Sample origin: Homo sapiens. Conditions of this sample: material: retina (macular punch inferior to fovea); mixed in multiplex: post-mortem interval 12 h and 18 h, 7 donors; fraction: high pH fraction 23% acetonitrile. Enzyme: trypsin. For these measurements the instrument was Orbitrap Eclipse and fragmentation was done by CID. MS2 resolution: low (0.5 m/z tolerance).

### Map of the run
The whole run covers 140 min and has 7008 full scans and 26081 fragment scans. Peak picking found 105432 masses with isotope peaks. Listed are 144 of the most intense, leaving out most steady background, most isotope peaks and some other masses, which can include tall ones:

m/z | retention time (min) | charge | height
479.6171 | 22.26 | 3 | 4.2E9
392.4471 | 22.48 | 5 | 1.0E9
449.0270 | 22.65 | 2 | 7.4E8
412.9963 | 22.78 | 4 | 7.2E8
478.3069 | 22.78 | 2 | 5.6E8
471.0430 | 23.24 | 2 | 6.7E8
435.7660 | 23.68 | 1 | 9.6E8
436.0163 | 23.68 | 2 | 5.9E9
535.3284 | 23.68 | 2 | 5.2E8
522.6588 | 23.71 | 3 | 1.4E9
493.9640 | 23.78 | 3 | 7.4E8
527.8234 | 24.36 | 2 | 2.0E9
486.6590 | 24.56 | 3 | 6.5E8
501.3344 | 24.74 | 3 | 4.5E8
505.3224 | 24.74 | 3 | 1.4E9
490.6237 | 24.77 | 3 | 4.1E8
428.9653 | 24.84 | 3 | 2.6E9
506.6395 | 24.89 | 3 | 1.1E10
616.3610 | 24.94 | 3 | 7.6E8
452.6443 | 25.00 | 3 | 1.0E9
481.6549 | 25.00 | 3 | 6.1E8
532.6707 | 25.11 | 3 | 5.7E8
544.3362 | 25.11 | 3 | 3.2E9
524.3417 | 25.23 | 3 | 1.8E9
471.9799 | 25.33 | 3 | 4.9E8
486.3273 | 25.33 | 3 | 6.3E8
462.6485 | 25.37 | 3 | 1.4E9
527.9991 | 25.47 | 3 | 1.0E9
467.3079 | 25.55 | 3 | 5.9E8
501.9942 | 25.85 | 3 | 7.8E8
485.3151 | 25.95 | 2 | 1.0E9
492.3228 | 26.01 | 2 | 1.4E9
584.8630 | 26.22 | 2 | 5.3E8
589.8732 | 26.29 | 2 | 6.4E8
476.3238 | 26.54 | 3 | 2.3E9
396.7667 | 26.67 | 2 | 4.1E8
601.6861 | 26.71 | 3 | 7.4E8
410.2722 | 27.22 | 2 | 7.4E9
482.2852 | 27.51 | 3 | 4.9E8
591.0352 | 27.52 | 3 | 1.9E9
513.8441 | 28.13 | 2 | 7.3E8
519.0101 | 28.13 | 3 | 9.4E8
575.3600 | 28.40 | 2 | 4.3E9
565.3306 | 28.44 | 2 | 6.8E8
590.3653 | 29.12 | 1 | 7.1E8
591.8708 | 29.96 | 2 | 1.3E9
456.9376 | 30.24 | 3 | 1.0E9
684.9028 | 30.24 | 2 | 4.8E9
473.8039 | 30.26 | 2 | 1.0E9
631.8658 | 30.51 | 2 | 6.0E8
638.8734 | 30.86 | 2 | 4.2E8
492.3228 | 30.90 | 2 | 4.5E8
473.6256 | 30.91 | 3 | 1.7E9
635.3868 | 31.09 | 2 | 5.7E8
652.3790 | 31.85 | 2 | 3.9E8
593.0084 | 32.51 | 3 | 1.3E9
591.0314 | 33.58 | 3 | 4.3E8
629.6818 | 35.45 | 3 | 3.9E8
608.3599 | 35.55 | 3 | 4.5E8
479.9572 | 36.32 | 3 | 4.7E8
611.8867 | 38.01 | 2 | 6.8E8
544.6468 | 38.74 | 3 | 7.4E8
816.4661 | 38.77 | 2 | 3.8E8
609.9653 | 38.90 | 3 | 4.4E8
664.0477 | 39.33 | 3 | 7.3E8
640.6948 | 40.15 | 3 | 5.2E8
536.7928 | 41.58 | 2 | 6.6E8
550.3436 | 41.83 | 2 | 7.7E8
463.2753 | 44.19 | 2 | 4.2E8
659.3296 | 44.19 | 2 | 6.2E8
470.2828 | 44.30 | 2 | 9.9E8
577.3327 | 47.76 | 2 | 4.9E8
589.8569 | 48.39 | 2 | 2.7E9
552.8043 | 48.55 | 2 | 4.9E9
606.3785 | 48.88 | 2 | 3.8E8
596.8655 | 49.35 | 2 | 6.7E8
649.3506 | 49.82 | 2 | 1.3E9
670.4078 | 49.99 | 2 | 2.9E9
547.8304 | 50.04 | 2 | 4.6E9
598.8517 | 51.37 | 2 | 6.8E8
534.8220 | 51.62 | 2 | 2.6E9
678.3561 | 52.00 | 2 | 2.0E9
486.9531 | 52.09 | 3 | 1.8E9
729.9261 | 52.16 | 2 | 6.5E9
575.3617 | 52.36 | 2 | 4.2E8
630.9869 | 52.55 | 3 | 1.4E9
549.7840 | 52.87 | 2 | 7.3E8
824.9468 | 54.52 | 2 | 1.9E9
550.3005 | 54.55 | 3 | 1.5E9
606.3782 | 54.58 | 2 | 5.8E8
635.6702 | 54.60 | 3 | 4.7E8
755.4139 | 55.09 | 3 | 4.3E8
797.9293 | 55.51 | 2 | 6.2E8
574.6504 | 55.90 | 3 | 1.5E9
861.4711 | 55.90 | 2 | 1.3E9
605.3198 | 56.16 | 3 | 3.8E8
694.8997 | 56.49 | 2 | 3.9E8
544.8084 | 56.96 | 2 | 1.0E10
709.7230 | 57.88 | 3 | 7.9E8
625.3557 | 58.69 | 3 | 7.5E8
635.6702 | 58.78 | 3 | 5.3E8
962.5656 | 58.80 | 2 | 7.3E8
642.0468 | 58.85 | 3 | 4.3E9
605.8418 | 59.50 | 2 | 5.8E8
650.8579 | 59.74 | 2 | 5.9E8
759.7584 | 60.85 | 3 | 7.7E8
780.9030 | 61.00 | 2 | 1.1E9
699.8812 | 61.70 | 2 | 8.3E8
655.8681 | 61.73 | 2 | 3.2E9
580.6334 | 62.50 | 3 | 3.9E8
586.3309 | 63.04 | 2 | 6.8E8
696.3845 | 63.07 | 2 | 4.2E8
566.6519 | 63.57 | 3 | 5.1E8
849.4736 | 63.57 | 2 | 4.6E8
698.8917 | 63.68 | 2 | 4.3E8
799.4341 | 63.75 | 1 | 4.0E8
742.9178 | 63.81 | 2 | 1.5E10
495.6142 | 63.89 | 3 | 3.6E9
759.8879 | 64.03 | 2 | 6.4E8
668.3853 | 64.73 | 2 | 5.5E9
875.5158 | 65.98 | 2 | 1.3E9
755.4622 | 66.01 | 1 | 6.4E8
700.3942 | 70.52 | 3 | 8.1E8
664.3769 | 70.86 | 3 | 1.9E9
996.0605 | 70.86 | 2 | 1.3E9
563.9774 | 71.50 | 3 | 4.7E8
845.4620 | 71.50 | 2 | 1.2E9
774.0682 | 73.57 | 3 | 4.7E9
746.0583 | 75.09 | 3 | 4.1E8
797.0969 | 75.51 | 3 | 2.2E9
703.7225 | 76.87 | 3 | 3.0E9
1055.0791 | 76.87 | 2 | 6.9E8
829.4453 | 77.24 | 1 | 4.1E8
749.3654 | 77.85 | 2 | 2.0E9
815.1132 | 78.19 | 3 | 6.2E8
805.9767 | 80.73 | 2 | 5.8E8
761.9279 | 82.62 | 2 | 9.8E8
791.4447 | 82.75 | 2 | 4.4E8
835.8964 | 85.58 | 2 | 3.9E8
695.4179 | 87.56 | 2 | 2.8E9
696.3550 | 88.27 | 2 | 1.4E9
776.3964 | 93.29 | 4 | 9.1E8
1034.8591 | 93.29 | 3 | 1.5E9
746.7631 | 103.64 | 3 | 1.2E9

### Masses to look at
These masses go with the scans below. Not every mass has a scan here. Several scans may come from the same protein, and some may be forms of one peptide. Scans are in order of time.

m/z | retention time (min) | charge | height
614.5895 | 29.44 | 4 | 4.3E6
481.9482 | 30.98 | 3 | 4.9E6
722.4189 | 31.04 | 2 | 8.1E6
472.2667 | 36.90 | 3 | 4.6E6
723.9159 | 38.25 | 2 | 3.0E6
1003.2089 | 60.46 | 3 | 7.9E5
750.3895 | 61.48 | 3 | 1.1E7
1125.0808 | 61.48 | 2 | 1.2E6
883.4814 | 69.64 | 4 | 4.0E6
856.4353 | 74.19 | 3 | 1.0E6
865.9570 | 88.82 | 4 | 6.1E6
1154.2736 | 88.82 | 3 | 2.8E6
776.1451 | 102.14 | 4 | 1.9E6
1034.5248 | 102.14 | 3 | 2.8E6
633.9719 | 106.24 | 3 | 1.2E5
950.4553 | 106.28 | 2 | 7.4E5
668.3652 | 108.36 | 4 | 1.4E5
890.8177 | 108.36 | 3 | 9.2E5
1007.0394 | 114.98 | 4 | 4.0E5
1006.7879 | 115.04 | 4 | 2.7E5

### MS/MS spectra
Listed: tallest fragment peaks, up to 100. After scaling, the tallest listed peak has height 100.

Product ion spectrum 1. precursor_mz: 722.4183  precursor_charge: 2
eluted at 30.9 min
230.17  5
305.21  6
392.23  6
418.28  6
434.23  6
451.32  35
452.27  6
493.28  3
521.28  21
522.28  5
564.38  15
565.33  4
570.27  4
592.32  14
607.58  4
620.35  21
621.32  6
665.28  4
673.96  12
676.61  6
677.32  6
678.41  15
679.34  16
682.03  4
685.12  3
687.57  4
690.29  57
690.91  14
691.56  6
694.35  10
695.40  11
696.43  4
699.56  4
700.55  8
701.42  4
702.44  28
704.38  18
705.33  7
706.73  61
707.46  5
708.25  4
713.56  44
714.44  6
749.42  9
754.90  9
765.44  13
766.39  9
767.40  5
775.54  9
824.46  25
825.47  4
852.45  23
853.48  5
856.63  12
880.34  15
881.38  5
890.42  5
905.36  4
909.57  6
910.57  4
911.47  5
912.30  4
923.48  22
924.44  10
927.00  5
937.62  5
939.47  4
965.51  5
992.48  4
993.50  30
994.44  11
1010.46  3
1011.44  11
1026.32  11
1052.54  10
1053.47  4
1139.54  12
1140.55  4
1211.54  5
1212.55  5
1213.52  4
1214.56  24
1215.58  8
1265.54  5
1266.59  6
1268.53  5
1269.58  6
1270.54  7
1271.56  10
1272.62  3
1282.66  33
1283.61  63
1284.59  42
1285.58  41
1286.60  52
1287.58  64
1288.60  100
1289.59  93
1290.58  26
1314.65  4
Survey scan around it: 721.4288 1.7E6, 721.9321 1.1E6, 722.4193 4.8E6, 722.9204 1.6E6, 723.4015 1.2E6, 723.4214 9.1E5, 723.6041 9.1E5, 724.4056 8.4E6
Peak identities: 392.23 is b1; 434.23 is y1-NH3; 451.32 is y1; 452.27 is y1 isotope; 493.28 is a2; 521.28 is b2; 522.28 is b2 isotope; 564.38 is y2; 565.33 is y2 isotope; 592.32 is b3; 678.41 is y3; 679.34 is b4; 713.56 is prec-H2O++; 765.44 is y4; 766.39 is b5; 767.40 is b5 isotope; 852.45 is y5; 853.48 is y5 isotope; 880.34 is b6; 881.38 is b6 isotope; 923.48 is y6; 924.44 is y6 isotope; 965.51 is a7; 993.50 is b7; 994.44 is b7 isotope; 1052.54 is y7; 1053.47 is y7 isotope
Top candidate: (tmtpro)-SEASSNLK(tmtpro), firm
Source protein: Inverted formin-2 (INF2, Q27J81)

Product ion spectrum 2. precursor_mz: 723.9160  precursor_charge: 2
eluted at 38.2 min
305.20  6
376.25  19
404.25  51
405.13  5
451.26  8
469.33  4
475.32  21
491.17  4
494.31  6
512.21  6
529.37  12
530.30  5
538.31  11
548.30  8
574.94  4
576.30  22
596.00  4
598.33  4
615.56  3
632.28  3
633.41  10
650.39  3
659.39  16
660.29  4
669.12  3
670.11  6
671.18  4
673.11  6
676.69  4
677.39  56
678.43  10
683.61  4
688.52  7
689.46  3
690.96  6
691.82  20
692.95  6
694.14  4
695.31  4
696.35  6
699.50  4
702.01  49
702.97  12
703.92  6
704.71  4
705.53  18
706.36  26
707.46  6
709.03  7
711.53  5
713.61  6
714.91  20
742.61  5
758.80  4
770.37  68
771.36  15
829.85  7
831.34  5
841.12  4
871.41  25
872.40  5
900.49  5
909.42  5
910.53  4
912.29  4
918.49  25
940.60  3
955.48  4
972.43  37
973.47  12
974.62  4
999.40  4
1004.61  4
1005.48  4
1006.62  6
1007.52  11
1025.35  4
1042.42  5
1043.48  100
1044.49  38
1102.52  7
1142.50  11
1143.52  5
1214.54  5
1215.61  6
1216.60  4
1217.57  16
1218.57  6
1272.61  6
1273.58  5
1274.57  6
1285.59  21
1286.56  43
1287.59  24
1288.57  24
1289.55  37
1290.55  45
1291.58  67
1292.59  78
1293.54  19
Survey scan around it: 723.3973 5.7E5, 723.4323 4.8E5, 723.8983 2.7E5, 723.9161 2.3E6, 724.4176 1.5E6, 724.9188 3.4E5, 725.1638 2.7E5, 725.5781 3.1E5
Peak identities: 376.25 is a1; 404.25 is b1; 405.13 is b1 isotope; 475.32 is b2; 512.21 is y5-NH3; 529.37 is y5; 530.30 is y5 isotope; 548.30 is a3; 576.30 is b3; 598.33 is y6-H2O; 659.39 is b4-H2O; 660.29 is b4-H2O isotope; 677.39 is b4; 678.43 is b4 isotope; 714.91 is prec-H2O++; 770.37 is y8; 771.36 is y8 isotope; 871.41 is y9; 872.40 is y9 isotope; 900.49 is b7-H2O; 918.49 is b7; 955.48 is y10-NH3; 972.43 is y10; 973.47 is y10 isotope; 1043.48 is y11; 1044.49 is y11 isotope; 1102.52 is b9; 1215.61 is b10; 1216.60 is b10 isotope; 1272.61 is b11; 1273.58 is b11 isotope
Top candidate: (tmtpro)-VATTPGSPSLGR, firm
Source protein: Tensin-1 (TNS1, Q9HBL0)

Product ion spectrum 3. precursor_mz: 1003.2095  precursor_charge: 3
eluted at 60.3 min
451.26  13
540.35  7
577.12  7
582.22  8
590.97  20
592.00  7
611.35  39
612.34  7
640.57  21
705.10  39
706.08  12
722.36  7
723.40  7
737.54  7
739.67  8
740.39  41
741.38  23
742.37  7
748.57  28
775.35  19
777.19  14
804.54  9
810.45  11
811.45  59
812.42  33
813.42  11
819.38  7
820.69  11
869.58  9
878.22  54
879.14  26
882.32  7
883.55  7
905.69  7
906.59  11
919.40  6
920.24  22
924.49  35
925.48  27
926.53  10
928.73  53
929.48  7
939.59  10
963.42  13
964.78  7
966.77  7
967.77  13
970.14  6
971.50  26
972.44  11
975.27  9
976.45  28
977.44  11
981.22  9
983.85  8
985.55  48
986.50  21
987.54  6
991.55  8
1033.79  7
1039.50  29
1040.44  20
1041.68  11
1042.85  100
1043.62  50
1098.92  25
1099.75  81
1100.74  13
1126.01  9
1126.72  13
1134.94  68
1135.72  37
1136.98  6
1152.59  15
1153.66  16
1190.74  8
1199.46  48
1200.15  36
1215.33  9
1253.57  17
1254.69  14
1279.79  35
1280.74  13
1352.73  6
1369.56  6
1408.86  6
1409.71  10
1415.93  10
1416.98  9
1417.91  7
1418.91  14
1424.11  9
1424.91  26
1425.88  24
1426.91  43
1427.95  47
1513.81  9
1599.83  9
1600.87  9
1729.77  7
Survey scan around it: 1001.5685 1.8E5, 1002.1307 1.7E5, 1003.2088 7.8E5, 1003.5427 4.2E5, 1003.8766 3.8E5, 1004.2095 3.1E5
Peak identities: 451.26 is y1; 540.35 is b4++; 590.97 is b5++; 611.35 is y2; 612.34 is y2 isotope; 640.57 is b6++; 705.10 is b7++; 722.36 is y3-H2O; 723.40 is y3-NH3; 737.54 is b1; 740.39 is y3; 741.38 is y3 isotope; 748.57 is b8++ or y11-NH3++; 777.19 is b9++; 811.45 is y4; 812.42 is y4 isotope; 820.69 is b10++; 878.22 is b11++; 919.40 is b12-H2O++; 924.49 is y5; 928.73 is b12++; 1039.50 is y6; 1040.44 is y6 isotope; 1042.85 is b14++; 1134.94 is b16++; 1152.59 is y7; 1199.46 is b17++; 1253.57 is y8; 1254.69 is y8 isotope; 1279.79 is b6; 1280.74 is b6 isotope; 1408.86 is b7; 1599.83 is y12; 1600.87 is y12 isotope
Top candidate: (tmtpro)-K(tmtpro)VNETVESGSDTLDLAEC(cam)K(tmtpro), firm
Source protein: Leucine-rich repeat-containing protein 20 (LRRC20, Q8TCA0)

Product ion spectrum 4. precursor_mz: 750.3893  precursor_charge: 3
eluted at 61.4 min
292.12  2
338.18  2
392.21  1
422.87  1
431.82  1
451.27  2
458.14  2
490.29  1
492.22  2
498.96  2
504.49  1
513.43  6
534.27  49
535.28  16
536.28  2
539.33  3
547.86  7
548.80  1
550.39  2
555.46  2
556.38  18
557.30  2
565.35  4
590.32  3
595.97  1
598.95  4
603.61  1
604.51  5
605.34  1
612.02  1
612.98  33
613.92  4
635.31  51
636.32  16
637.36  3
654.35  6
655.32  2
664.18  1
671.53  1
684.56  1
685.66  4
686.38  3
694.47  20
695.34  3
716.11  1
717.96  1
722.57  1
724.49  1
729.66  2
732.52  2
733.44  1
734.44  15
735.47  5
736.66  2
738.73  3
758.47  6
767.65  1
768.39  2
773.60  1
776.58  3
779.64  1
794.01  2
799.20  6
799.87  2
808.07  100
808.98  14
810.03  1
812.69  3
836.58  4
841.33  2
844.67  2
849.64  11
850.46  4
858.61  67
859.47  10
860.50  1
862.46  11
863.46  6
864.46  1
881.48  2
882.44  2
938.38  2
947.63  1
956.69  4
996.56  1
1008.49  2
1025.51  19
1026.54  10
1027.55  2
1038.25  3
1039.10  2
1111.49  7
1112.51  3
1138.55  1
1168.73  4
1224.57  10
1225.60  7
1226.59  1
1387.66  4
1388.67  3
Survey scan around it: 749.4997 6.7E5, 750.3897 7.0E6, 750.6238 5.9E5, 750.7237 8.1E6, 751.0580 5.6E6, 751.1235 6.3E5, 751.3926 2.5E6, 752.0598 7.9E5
Peak identities: 338.18 is y2; 513.43 is y8++; 534.27 is y4; 535.28 is y4 isotope; 556.38 is b7++; 612.98 is b8++; 635.31 is y5; 654.35 is b3; 655.32 is b3 isotope; 694.47 is b9++; 734.44 is y6; 735.47 is y6 isotope; 758.47 is b10++; 768.39 is b4; 808.07 is b11++; 849.64 is b12-H2O++; 858.61 is b12++; 862.46 is y7; 863.46 is y7 isotope; 882.44 is b5; 956.69 is b14++; 1025.51 is y8; 1026.54 is y8 isotope; 1038.25 is b15++; 1111.49 is b7; 1112.51 is b7 isotope; 1224.57 is b8; 1225.60 is b8 isotope; 1387.66 is b9; 1388.67 is b9 isotope
Top candidate: (tmtpro)-SYVNNNDIYQVTPVYR, firm
Source protein: Tubulointerstitial nephritis antigen-like (TINAGL1, Q9GZM7)

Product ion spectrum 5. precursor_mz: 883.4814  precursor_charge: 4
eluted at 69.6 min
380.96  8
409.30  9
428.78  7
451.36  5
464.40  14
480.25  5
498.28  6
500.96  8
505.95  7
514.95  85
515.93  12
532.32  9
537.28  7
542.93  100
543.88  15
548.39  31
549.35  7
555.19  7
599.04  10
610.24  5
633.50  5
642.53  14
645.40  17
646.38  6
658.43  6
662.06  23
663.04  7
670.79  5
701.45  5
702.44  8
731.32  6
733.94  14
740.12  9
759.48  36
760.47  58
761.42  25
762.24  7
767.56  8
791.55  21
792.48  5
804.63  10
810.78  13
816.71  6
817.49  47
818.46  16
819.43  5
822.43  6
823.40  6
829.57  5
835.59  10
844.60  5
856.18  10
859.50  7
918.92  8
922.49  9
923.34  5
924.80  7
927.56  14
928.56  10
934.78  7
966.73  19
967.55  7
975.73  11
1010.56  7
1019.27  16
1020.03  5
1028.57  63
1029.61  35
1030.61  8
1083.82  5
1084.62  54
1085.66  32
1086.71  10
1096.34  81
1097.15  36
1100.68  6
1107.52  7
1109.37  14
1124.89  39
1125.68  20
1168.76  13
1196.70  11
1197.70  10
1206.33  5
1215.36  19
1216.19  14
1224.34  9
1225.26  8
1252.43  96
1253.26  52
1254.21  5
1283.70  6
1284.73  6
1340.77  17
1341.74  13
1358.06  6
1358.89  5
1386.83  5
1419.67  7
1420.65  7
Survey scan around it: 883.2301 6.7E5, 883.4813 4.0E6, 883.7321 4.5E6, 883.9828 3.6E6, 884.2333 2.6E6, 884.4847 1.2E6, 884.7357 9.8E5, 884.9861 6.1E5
Peak identities: 380.96 is y4++; 409.30 is y5++; 451.36 is y1; 464.40 is b8++; 514.95 is b9++; 532.32 is b3; 542.93 is y8++; 548.39 is y2; 549.35 is y2 isotope; 642.53 is b12++; 645.40 is b4; 702.44 is b5; 759.48 is b6; 760.47 is y4; 761.42 is y4 isotope; 791.55 is y13++; 817.49 is y5; 818.46 is y5 isotope; 856.18 is y14++; 927.56 is b8; 928.56 is b8 isotope; 966.73 is b20-H2O++; 975.73 is b20++; 1019.27 is y18++; 1028.57 is b9; 1029.61 is b9 isotope; 1084.62 is y8; 1085.66 is y8 isotope; 1096.34 is y20++; 1109.37 is b23++; 1124.89 is y21++; 1196.70 is b11; 1197.70 is b11 isotope; 1215.36 is b25-H2O++; 1224.34 is b25++; 1252.43 is y24++; 1283.70 is b12; 1284.73 is b12 isotope; 1340.77 is b13; 1341.74 is b13 isotope
Top candidate: (tmtpro)-AGVLGGPATPASGPGPASAEPAVTEPGLGPDPK(tmtpro), firm
Source protein: DNA methyltransferase 1-associated protein 1 (DMAP1, Q9NPF5)

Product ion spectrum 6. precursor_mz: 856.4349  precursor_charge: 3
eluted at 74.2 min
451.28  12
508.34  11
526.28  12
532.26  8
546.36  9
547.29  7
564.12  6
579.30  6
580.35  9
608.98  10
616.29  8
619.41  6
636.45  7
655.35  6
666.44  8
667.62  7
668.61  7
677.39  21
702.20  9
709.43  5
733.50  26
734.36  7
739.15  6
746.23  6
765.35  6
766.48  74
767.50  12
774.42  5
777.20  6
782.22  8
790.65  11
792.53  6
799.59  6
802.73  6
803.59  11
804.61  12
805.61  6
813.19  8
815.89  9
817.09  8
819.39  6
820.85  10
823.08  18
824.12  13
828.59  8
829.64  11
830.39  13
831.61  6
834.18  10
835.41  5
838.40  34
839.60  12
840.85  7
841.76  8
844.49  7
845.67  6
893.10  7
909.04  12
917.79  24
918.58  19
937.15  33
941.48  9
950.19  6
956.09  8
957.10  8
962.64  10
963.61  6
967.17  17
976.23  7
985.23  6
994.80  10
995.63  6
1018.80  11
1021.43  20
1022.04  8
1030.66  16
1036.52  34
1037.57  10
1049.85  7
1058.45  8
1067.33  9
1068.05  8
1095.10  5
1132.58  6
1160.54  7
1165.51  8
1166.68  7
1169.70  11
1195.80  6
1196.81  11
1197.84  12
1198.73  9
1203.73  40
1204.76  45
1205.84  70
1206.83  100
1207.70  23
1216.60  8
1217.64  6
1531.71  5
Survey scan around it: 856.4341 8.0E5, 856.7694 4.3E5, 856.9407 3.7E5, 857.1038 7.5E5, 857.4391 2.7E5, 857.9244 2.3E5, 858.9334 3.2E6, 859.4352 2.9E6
Peak identities: 508.34 is y4-H2O; 526.28 is y4; 608.98 is y7++; 655.35 is y5; 733.50 is b4; 734.36 is b4 isotope; 766.48 is y9++; 1021.43 is b12++; 1036.52 is b7; 1037.57 is b7 isotope; 1095.10 is b13++; 1216.60 is y7; 1217.64 is y7 isotope; 1531.71 is y9
Top candidate: (tmtpro)-EALDTSDWEEK(tmtpro)EFGFR, firm
Source protein: Adrenocortical dysplasia protein homolog (ACD, Q96AP0)

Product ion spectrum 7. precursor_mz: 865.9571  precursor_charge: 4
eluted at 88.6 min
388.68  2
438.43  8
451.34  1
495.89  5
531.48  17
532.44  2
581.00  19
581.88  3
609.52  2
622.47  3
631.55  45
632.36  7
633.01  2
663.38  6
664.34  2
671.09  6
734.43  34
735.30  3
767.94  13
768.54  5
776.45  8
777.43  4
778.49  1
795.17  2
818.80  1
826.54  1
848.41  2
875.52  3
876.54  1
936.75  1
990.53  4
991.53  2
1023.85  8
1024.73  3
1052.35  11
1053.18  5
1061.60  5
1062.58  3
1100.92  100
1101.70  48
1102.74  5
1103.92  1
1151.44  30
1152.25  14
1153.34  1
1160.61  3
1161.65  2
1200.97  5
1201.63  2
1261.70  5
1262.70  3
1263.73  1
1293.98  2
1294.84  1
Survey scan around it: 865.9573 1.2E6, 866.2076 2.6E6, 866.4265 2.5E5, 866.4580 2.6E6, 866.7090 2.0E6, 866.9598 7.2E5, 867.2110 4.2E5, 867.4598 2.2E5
Peak identities: 531.48 is b7++; 581.00 is b8++; 631.55 is b9++; 663.38 is b3; 664.34 is b3 isotope; 734.43 is y20+++; 767.94 is y21+++; 776.45 is b4; 777.43 is b4 isotope; 875.52 is b5; 876.54 is b5 isotope; 990.53 is b6; 991.53 is b6 isotope; 1023.85 is y18++; 1052.35 is y19++; 1061.60 is b7; 1062.58 is b7 isotope; 1100.92 is y20++; 1151.44 is y21++; 1160.61 is b8; 1261.70 is b9; 1262.70 is b9 isotope
Top candidate: (tmtpro)-GWDLVDAVTPGPQPTLEQLEEGGPRPLER, good
Source protein: Inverted formin-2 (INF2, Q27J81)

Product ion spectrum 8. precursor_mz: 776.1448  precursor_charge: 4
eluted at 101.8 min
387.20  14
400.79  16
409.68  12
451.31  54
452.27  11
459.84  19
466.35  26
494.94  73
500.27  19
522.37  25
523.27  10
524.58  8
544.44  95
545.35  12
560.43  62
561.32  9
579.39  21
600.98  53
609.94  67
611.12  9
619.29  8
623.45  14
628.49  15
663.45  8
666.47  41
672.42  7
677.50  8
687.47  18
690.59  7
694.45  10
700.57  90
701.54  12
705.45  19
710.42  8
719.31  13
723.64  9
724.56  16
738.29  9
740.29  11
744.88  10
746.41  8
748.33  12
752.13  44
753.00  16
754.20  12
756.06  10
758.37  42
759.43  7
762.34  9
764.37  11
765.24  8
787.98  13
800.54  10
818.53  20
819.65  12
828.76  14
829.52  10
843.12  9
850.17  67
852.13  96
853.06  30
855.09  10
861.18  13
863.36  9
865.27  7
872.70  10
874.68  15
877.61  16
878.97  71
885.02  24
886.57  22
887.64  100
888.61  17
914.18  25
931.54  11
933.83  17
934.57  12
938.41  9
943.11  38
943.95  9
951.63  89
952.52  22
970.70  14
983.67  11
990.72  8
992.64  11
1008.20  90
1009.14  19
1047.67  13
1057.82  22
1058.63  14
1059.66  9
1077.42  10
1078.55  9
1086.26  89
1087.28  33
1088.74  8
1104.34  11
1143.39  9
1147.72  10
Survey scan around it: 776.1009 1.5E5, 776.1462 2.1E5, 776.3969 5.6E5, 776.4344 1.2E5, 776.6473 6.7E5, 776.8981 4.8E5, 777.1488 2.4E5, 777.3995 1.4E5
Peak identities: 672.42 is y19+++; 677.50 is a4; 694.45 is y13++; 705.45 is b4; 752.13 is y14++; 800.54 is b13++ or b5-H2O; 818.53 is b5; 819.65 is b5 isotope; 852.13 is y16++; 887.64 is y17++; 931.54 is b6; 951.63 is y18++; 983.67 is y9; 1008.20 is y19++; 1057.82 is y20++; 1086.26 is y21++; 1088.74 is b19++
Top candidate: (tmtpro)-DPTSLLGVLQAEADSTSEGLEDAVHSR, firm
Source protein: Inverted formin-2 (INF2, Q27J81)

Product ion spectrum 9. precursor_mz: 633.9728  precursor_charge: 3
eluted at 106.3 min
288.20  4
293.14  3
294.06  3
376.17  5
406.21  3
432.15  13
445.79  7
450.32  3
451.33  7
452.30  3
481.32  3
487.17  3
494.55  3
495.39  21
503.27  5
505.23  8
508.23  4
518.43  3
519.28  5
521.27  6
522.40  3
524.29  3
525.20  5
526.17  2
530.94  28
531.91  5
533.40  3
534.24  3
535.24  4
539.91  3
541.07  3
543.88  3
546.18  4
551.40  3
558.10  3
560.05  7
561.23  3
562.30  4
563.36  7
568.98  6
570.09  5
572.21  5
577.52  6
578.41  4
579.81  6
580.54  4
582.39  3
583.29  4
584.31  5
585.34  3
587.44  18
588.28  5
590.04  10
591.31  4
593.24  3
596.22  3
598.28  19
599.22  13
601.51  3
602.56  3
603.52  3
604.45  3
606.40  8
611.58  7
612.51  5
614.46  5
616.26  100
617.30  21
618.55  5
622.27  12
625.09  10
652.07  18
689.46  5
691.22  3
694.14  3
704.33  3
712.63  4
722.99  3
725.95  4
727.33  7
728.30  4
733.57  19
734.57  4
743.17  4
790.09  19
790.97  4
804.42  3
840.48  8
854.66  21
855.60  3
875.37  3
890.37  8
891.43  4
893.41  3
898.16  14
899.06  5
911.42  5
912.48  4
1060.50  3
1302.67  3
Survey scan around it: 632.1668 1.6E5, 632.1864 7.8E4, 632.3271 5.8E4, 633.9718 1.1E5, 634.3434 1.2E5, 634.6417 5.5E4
Peak identities: 495.39 is b5++; 530.94 is b6++; 584.31 is a2; 587.44 is b7++; 598.28 is y5; 652.07 is b8++; 727.33 is y6; 728.30 is y6 isotope; 733.57 is b9++; 790.09 is b10++; 840.48 is y7; 854.66 is b11++; 890.37 is b4; 891.43 is b4 isotope; 898.16 is b12++; 911.42 is y8; 912.48 is y8 isotope; 1060.50 is b6; 1302.67 is b8
Top candidate: (tmtpro)-FC(cam)YDVALEYLESS, good
Source protein: Receptor-type tyrosine-protein phosphatase kappa (PTPRK, Q15262)

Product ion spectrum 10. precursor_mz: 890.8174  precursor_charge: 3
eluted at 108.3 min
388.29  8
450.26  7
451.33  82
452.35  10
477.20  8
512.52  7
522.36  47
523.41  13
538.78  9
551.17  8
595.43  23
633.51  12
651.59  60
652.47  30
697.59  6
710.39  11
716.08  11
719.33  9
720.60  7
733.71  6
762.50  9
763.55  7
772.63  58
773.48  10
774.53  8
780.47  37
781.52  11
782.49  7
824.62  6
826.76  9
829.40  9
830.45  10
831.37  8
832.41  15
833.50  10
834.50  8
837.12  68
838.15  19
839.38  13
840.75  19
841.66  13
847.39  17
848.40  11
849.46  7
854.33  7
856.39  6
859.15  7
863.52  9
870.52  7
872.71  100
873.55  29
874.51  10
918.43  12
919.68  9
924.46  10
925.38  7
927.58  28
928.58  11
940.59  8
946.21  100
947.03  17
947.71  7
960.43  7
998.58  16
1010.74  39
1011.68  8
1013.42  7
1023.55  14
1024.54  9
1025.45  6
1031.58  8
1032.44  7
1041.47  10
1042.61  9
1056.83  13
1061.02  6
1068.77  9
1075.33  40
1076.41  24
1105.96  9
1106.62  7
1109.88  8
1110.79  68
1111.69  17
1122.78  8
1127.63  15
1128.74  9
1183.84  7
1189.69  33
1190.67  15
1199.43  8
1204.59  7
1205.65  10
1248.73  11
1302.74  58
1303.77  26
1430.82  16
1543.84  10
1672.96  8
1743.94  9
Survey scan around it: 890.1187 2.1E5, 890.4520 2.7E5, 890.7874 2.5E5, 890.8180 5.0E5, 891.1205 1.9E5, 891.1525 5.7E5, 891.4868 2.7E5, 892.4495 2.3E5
Peak identities: 451.33 is y1; 452.35 is y1 isotope; 522.36 is y2; 523.41 is y2 isotope; 651.59 is y3 or b9++; 716.08 is b10++; 762.50 is y4-H2O; 772.63 is b11++; 780.47 is y4; 781.52 is y4 isotope; 830.45 is b5-H2O; 837.12 is b12++; 863.52 is b13-H2O++; 872.71 is b13++; 927.58 is y5; 928.58 is y5 isotope; 946.21 is b14++; 947.71 is y14++; 998.58 is y6; 1010.74 is b15++; 1075.33 is b16++; 1110.79 is b17++; 1127.63 is y7; 1128.74 is y7 isotope; 1189.69 is b8; 1190.67 is b8 isotope; 1302.74 is b9; 1303.77 is b9 isotope; 1430.82 is b10; 1543.84 is b11; 1672.96 is b12; 1743.94 is b13
Top candidate: (tmtpro)-DLEDADLLIQLEAFEEAK(tmtpro), firm
Source protein: Inverted formin-2 (INF2, Q27J81)

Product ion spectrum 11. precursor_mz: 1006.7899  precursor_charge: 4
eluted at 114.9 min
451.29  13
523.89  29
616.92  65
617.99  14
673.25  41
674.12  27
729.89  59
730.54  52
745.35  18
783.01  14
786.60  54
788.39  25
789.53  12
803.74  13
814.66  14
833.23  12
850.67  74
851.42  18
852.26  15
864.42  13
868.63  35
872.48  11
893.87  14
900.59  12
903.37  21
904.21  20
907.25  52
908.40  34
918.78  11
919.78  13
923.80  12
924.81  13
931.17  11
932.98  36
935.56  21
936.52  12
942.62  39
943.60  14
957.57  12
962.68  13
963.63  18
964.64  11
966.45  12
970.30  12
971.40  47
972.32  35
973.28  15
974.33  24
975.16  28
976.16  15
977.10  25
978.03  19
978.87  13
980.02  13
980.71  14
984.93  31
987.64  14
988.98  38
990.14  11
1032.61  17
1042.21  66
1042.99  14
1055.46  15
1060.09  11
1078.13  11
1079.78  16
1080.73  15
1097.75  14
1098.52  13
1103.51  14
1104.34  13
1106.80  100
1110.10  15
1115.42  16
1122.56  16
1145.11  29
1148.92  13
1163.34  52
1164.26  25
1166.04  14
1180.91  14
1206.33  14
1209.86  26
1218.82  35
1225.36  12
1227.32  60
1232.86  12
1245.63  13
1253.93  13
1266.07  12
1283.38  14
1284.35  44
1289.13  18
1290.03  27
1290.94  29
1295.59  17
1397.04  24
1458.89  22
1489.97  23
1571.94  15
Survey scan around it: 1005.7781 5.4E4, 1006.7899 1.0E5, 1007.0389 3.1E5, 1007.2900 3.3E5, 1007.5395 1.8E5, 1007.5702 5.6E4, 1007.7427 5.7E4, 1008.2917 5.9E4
Peak identities: 523.89 is b6++; 616.92 is b8++; 673.25 is b9++; 729.89 is b10++; 786.60 is b11++; 788.39 is y6; 789.53 is y6 isotope; 850.67 is b12++; 868.63 is y12++; 903.37 is y7; 907.25 is b13++; 932.98 is y13++; 971.40 is b14++; 1032.61 is y8; 1042.21 is y15++; 1103.51 is y9; 1106.80 is y16++; 1163.34 is y17++; 1209.86 is b18++; 1227.32 is y18++; 1397.04 is y21++; 1458.89 is b10; 1489.97 is y23++; 1571.94 is b11
Top candidate: (tmtpro)-LRDLEDADLLIQLEAFEEAK(tmtpro)AEDEEELLR, firm
Source protein: Inverted formin-2 (INF2, Q27J81)

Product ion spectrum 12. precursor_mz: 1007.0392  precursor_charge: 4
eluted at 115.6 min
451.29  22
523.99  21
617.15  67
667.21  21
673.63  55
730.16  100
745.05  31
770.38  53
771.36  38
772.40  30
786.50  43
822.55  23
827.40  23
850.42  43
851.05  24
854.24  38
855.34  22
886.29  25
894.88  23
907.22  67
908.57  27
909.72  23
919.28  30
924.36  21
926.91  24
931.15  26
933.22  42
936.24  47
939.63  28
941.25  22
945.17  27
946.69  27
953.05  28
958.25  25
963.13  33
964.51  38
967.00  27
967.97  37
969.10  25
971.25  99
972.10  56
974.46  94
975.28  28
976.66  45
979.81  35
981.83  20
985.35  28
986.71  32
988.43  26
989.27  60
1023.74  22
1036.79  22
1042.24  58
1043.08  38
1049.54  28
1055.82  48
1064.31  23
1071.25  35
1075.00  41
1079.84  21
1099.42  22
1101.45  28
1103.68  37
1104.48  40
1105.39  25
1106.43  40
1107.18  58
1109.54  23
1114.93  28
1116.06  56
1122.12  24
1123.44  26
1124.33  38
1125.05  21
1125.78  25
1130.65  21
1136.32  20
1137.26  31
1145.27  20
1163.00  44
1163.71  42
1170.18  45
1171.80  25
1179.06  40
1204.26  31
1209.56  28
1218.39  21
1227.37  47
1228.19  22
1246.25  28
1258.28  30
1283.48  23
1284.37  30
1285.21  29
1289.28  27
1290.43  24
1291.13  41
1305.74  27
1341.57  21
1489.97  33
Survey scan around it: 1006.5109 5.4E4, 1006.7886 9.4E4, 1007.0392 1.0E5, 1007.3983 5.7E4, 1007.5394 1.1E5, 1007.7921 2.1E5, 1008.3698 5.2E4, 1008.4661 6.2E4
Peak identities: 523.99 is b6++; 673.63 is b9++; 730.16 is b10++; 786.50 is b11++; 907.22 is b13++; 1042.24 is y15++; 1075.00 is y25+++; 1103.68 is y9; 1106.43 is y16++; 1136.32 is b17-H2O++; 1145.27 is b17++; 1163.00 is y17++; 1209.56 is b18++; 1227.37 is y18++; 1489.97 is y23++
Top candidate: (tmtpro)-LRDLEDADLLIQLEAFEEAK(tmtpro)AEDEEELLR with an M+1 precursor, firm
Source protein: Inverted formin-2 (INF2, Q27J81)

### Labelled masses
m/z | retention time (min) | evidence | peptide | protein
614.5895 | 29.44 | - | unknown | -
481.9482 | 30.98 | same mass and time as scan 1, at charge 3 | (tmtpro)-SEASSNLK(tmtpro) | INF2
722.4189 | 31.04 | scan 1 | (tmtpro)-SEASSNLK(tmtpro) | INF2
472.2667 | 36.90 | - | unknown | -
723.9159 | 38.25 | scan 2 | (tmtpro)-VATTPGSPSLGR | TNS1
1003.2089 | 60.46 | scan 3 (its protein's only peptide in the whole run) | (tmtpro)-K(tmtpro)VNETVESGSDTLDLAEC(cam)K(tmtpro) | LRRC20 (rests on one peptide)
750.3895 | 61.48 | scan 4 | (tmtpro)-SYVNNNDIYQVTPVYR | TINAGL1
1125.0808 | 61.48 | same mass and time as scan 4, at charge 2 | (tmtpro)-SYVNNNDIYQVTPVYR | TINAGL1
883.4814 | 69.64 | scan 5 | (tmtpro)-AGVLGGPATPASGPGPASAEPAVTEPGLGPDPK(tmtpro) | DMAP1
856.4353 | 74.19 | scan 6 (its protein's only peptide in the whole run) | (tmtpro)-EALDTSDWEEK(tmtpro)EFGFR | ACD (rests on one peptide)
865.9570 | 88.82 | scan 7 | (tmtpro)-GWDLVDAVTPGPQPTLEQLEEGGPRPLER | INF2
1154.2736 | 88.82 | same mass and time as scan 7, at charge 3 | (tmtpro)-GWDLVDAVTPGPQPTLEQLEEGGPRPLER | INF2
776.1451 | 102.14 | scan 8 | (tmtpro)-DPTSLLGVLQAEADSTSEGLEDAVHSR | INF2
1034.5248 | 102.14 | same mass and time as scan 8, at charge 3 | (tmtpro)-DPTSLLGVLQAEADSTSEGLEDAVHSR | INF2
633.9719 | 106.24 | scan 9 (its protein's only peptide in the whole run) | (tmtpro)-FC(cam)YDVALEYLESS | PTPRK (rests on one peptide)
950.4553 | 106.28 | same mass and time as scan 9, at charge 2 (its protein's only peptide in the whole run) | (tmtpro)-FC(cam)YDVALEYLESS | PTPRK (rests on one peptide)
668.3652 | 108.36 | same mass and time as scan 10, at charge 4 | (tmtpro)-DLEDADLLIQLEAFEEAK(tmtpro) | INF2
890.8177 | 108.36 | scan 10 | (tmtpro)-DLEDADLLIQLEAFEEAK(tmtpro) | INF2
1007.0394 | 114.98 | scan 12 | (tmtpro)-LRDLEDADLLIQLEAFEEAK(tmtpro)AEDEEELLR with an M+1 precursor | INF2
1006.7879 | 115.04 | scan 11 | (tmtpro)-LRDLEDADLLIQLEAFEEAK(tmtpro)AEDEEELLR | INF2

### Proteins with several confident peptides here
- Scans 1, 7, 8, 10, 11 and 12: 5 peptides of Inverted formin-2 (INF2, Q27J81). These scans cover residues 233-261, 838-845, 1046-1074 and 1133-1159 of its 1249 residues.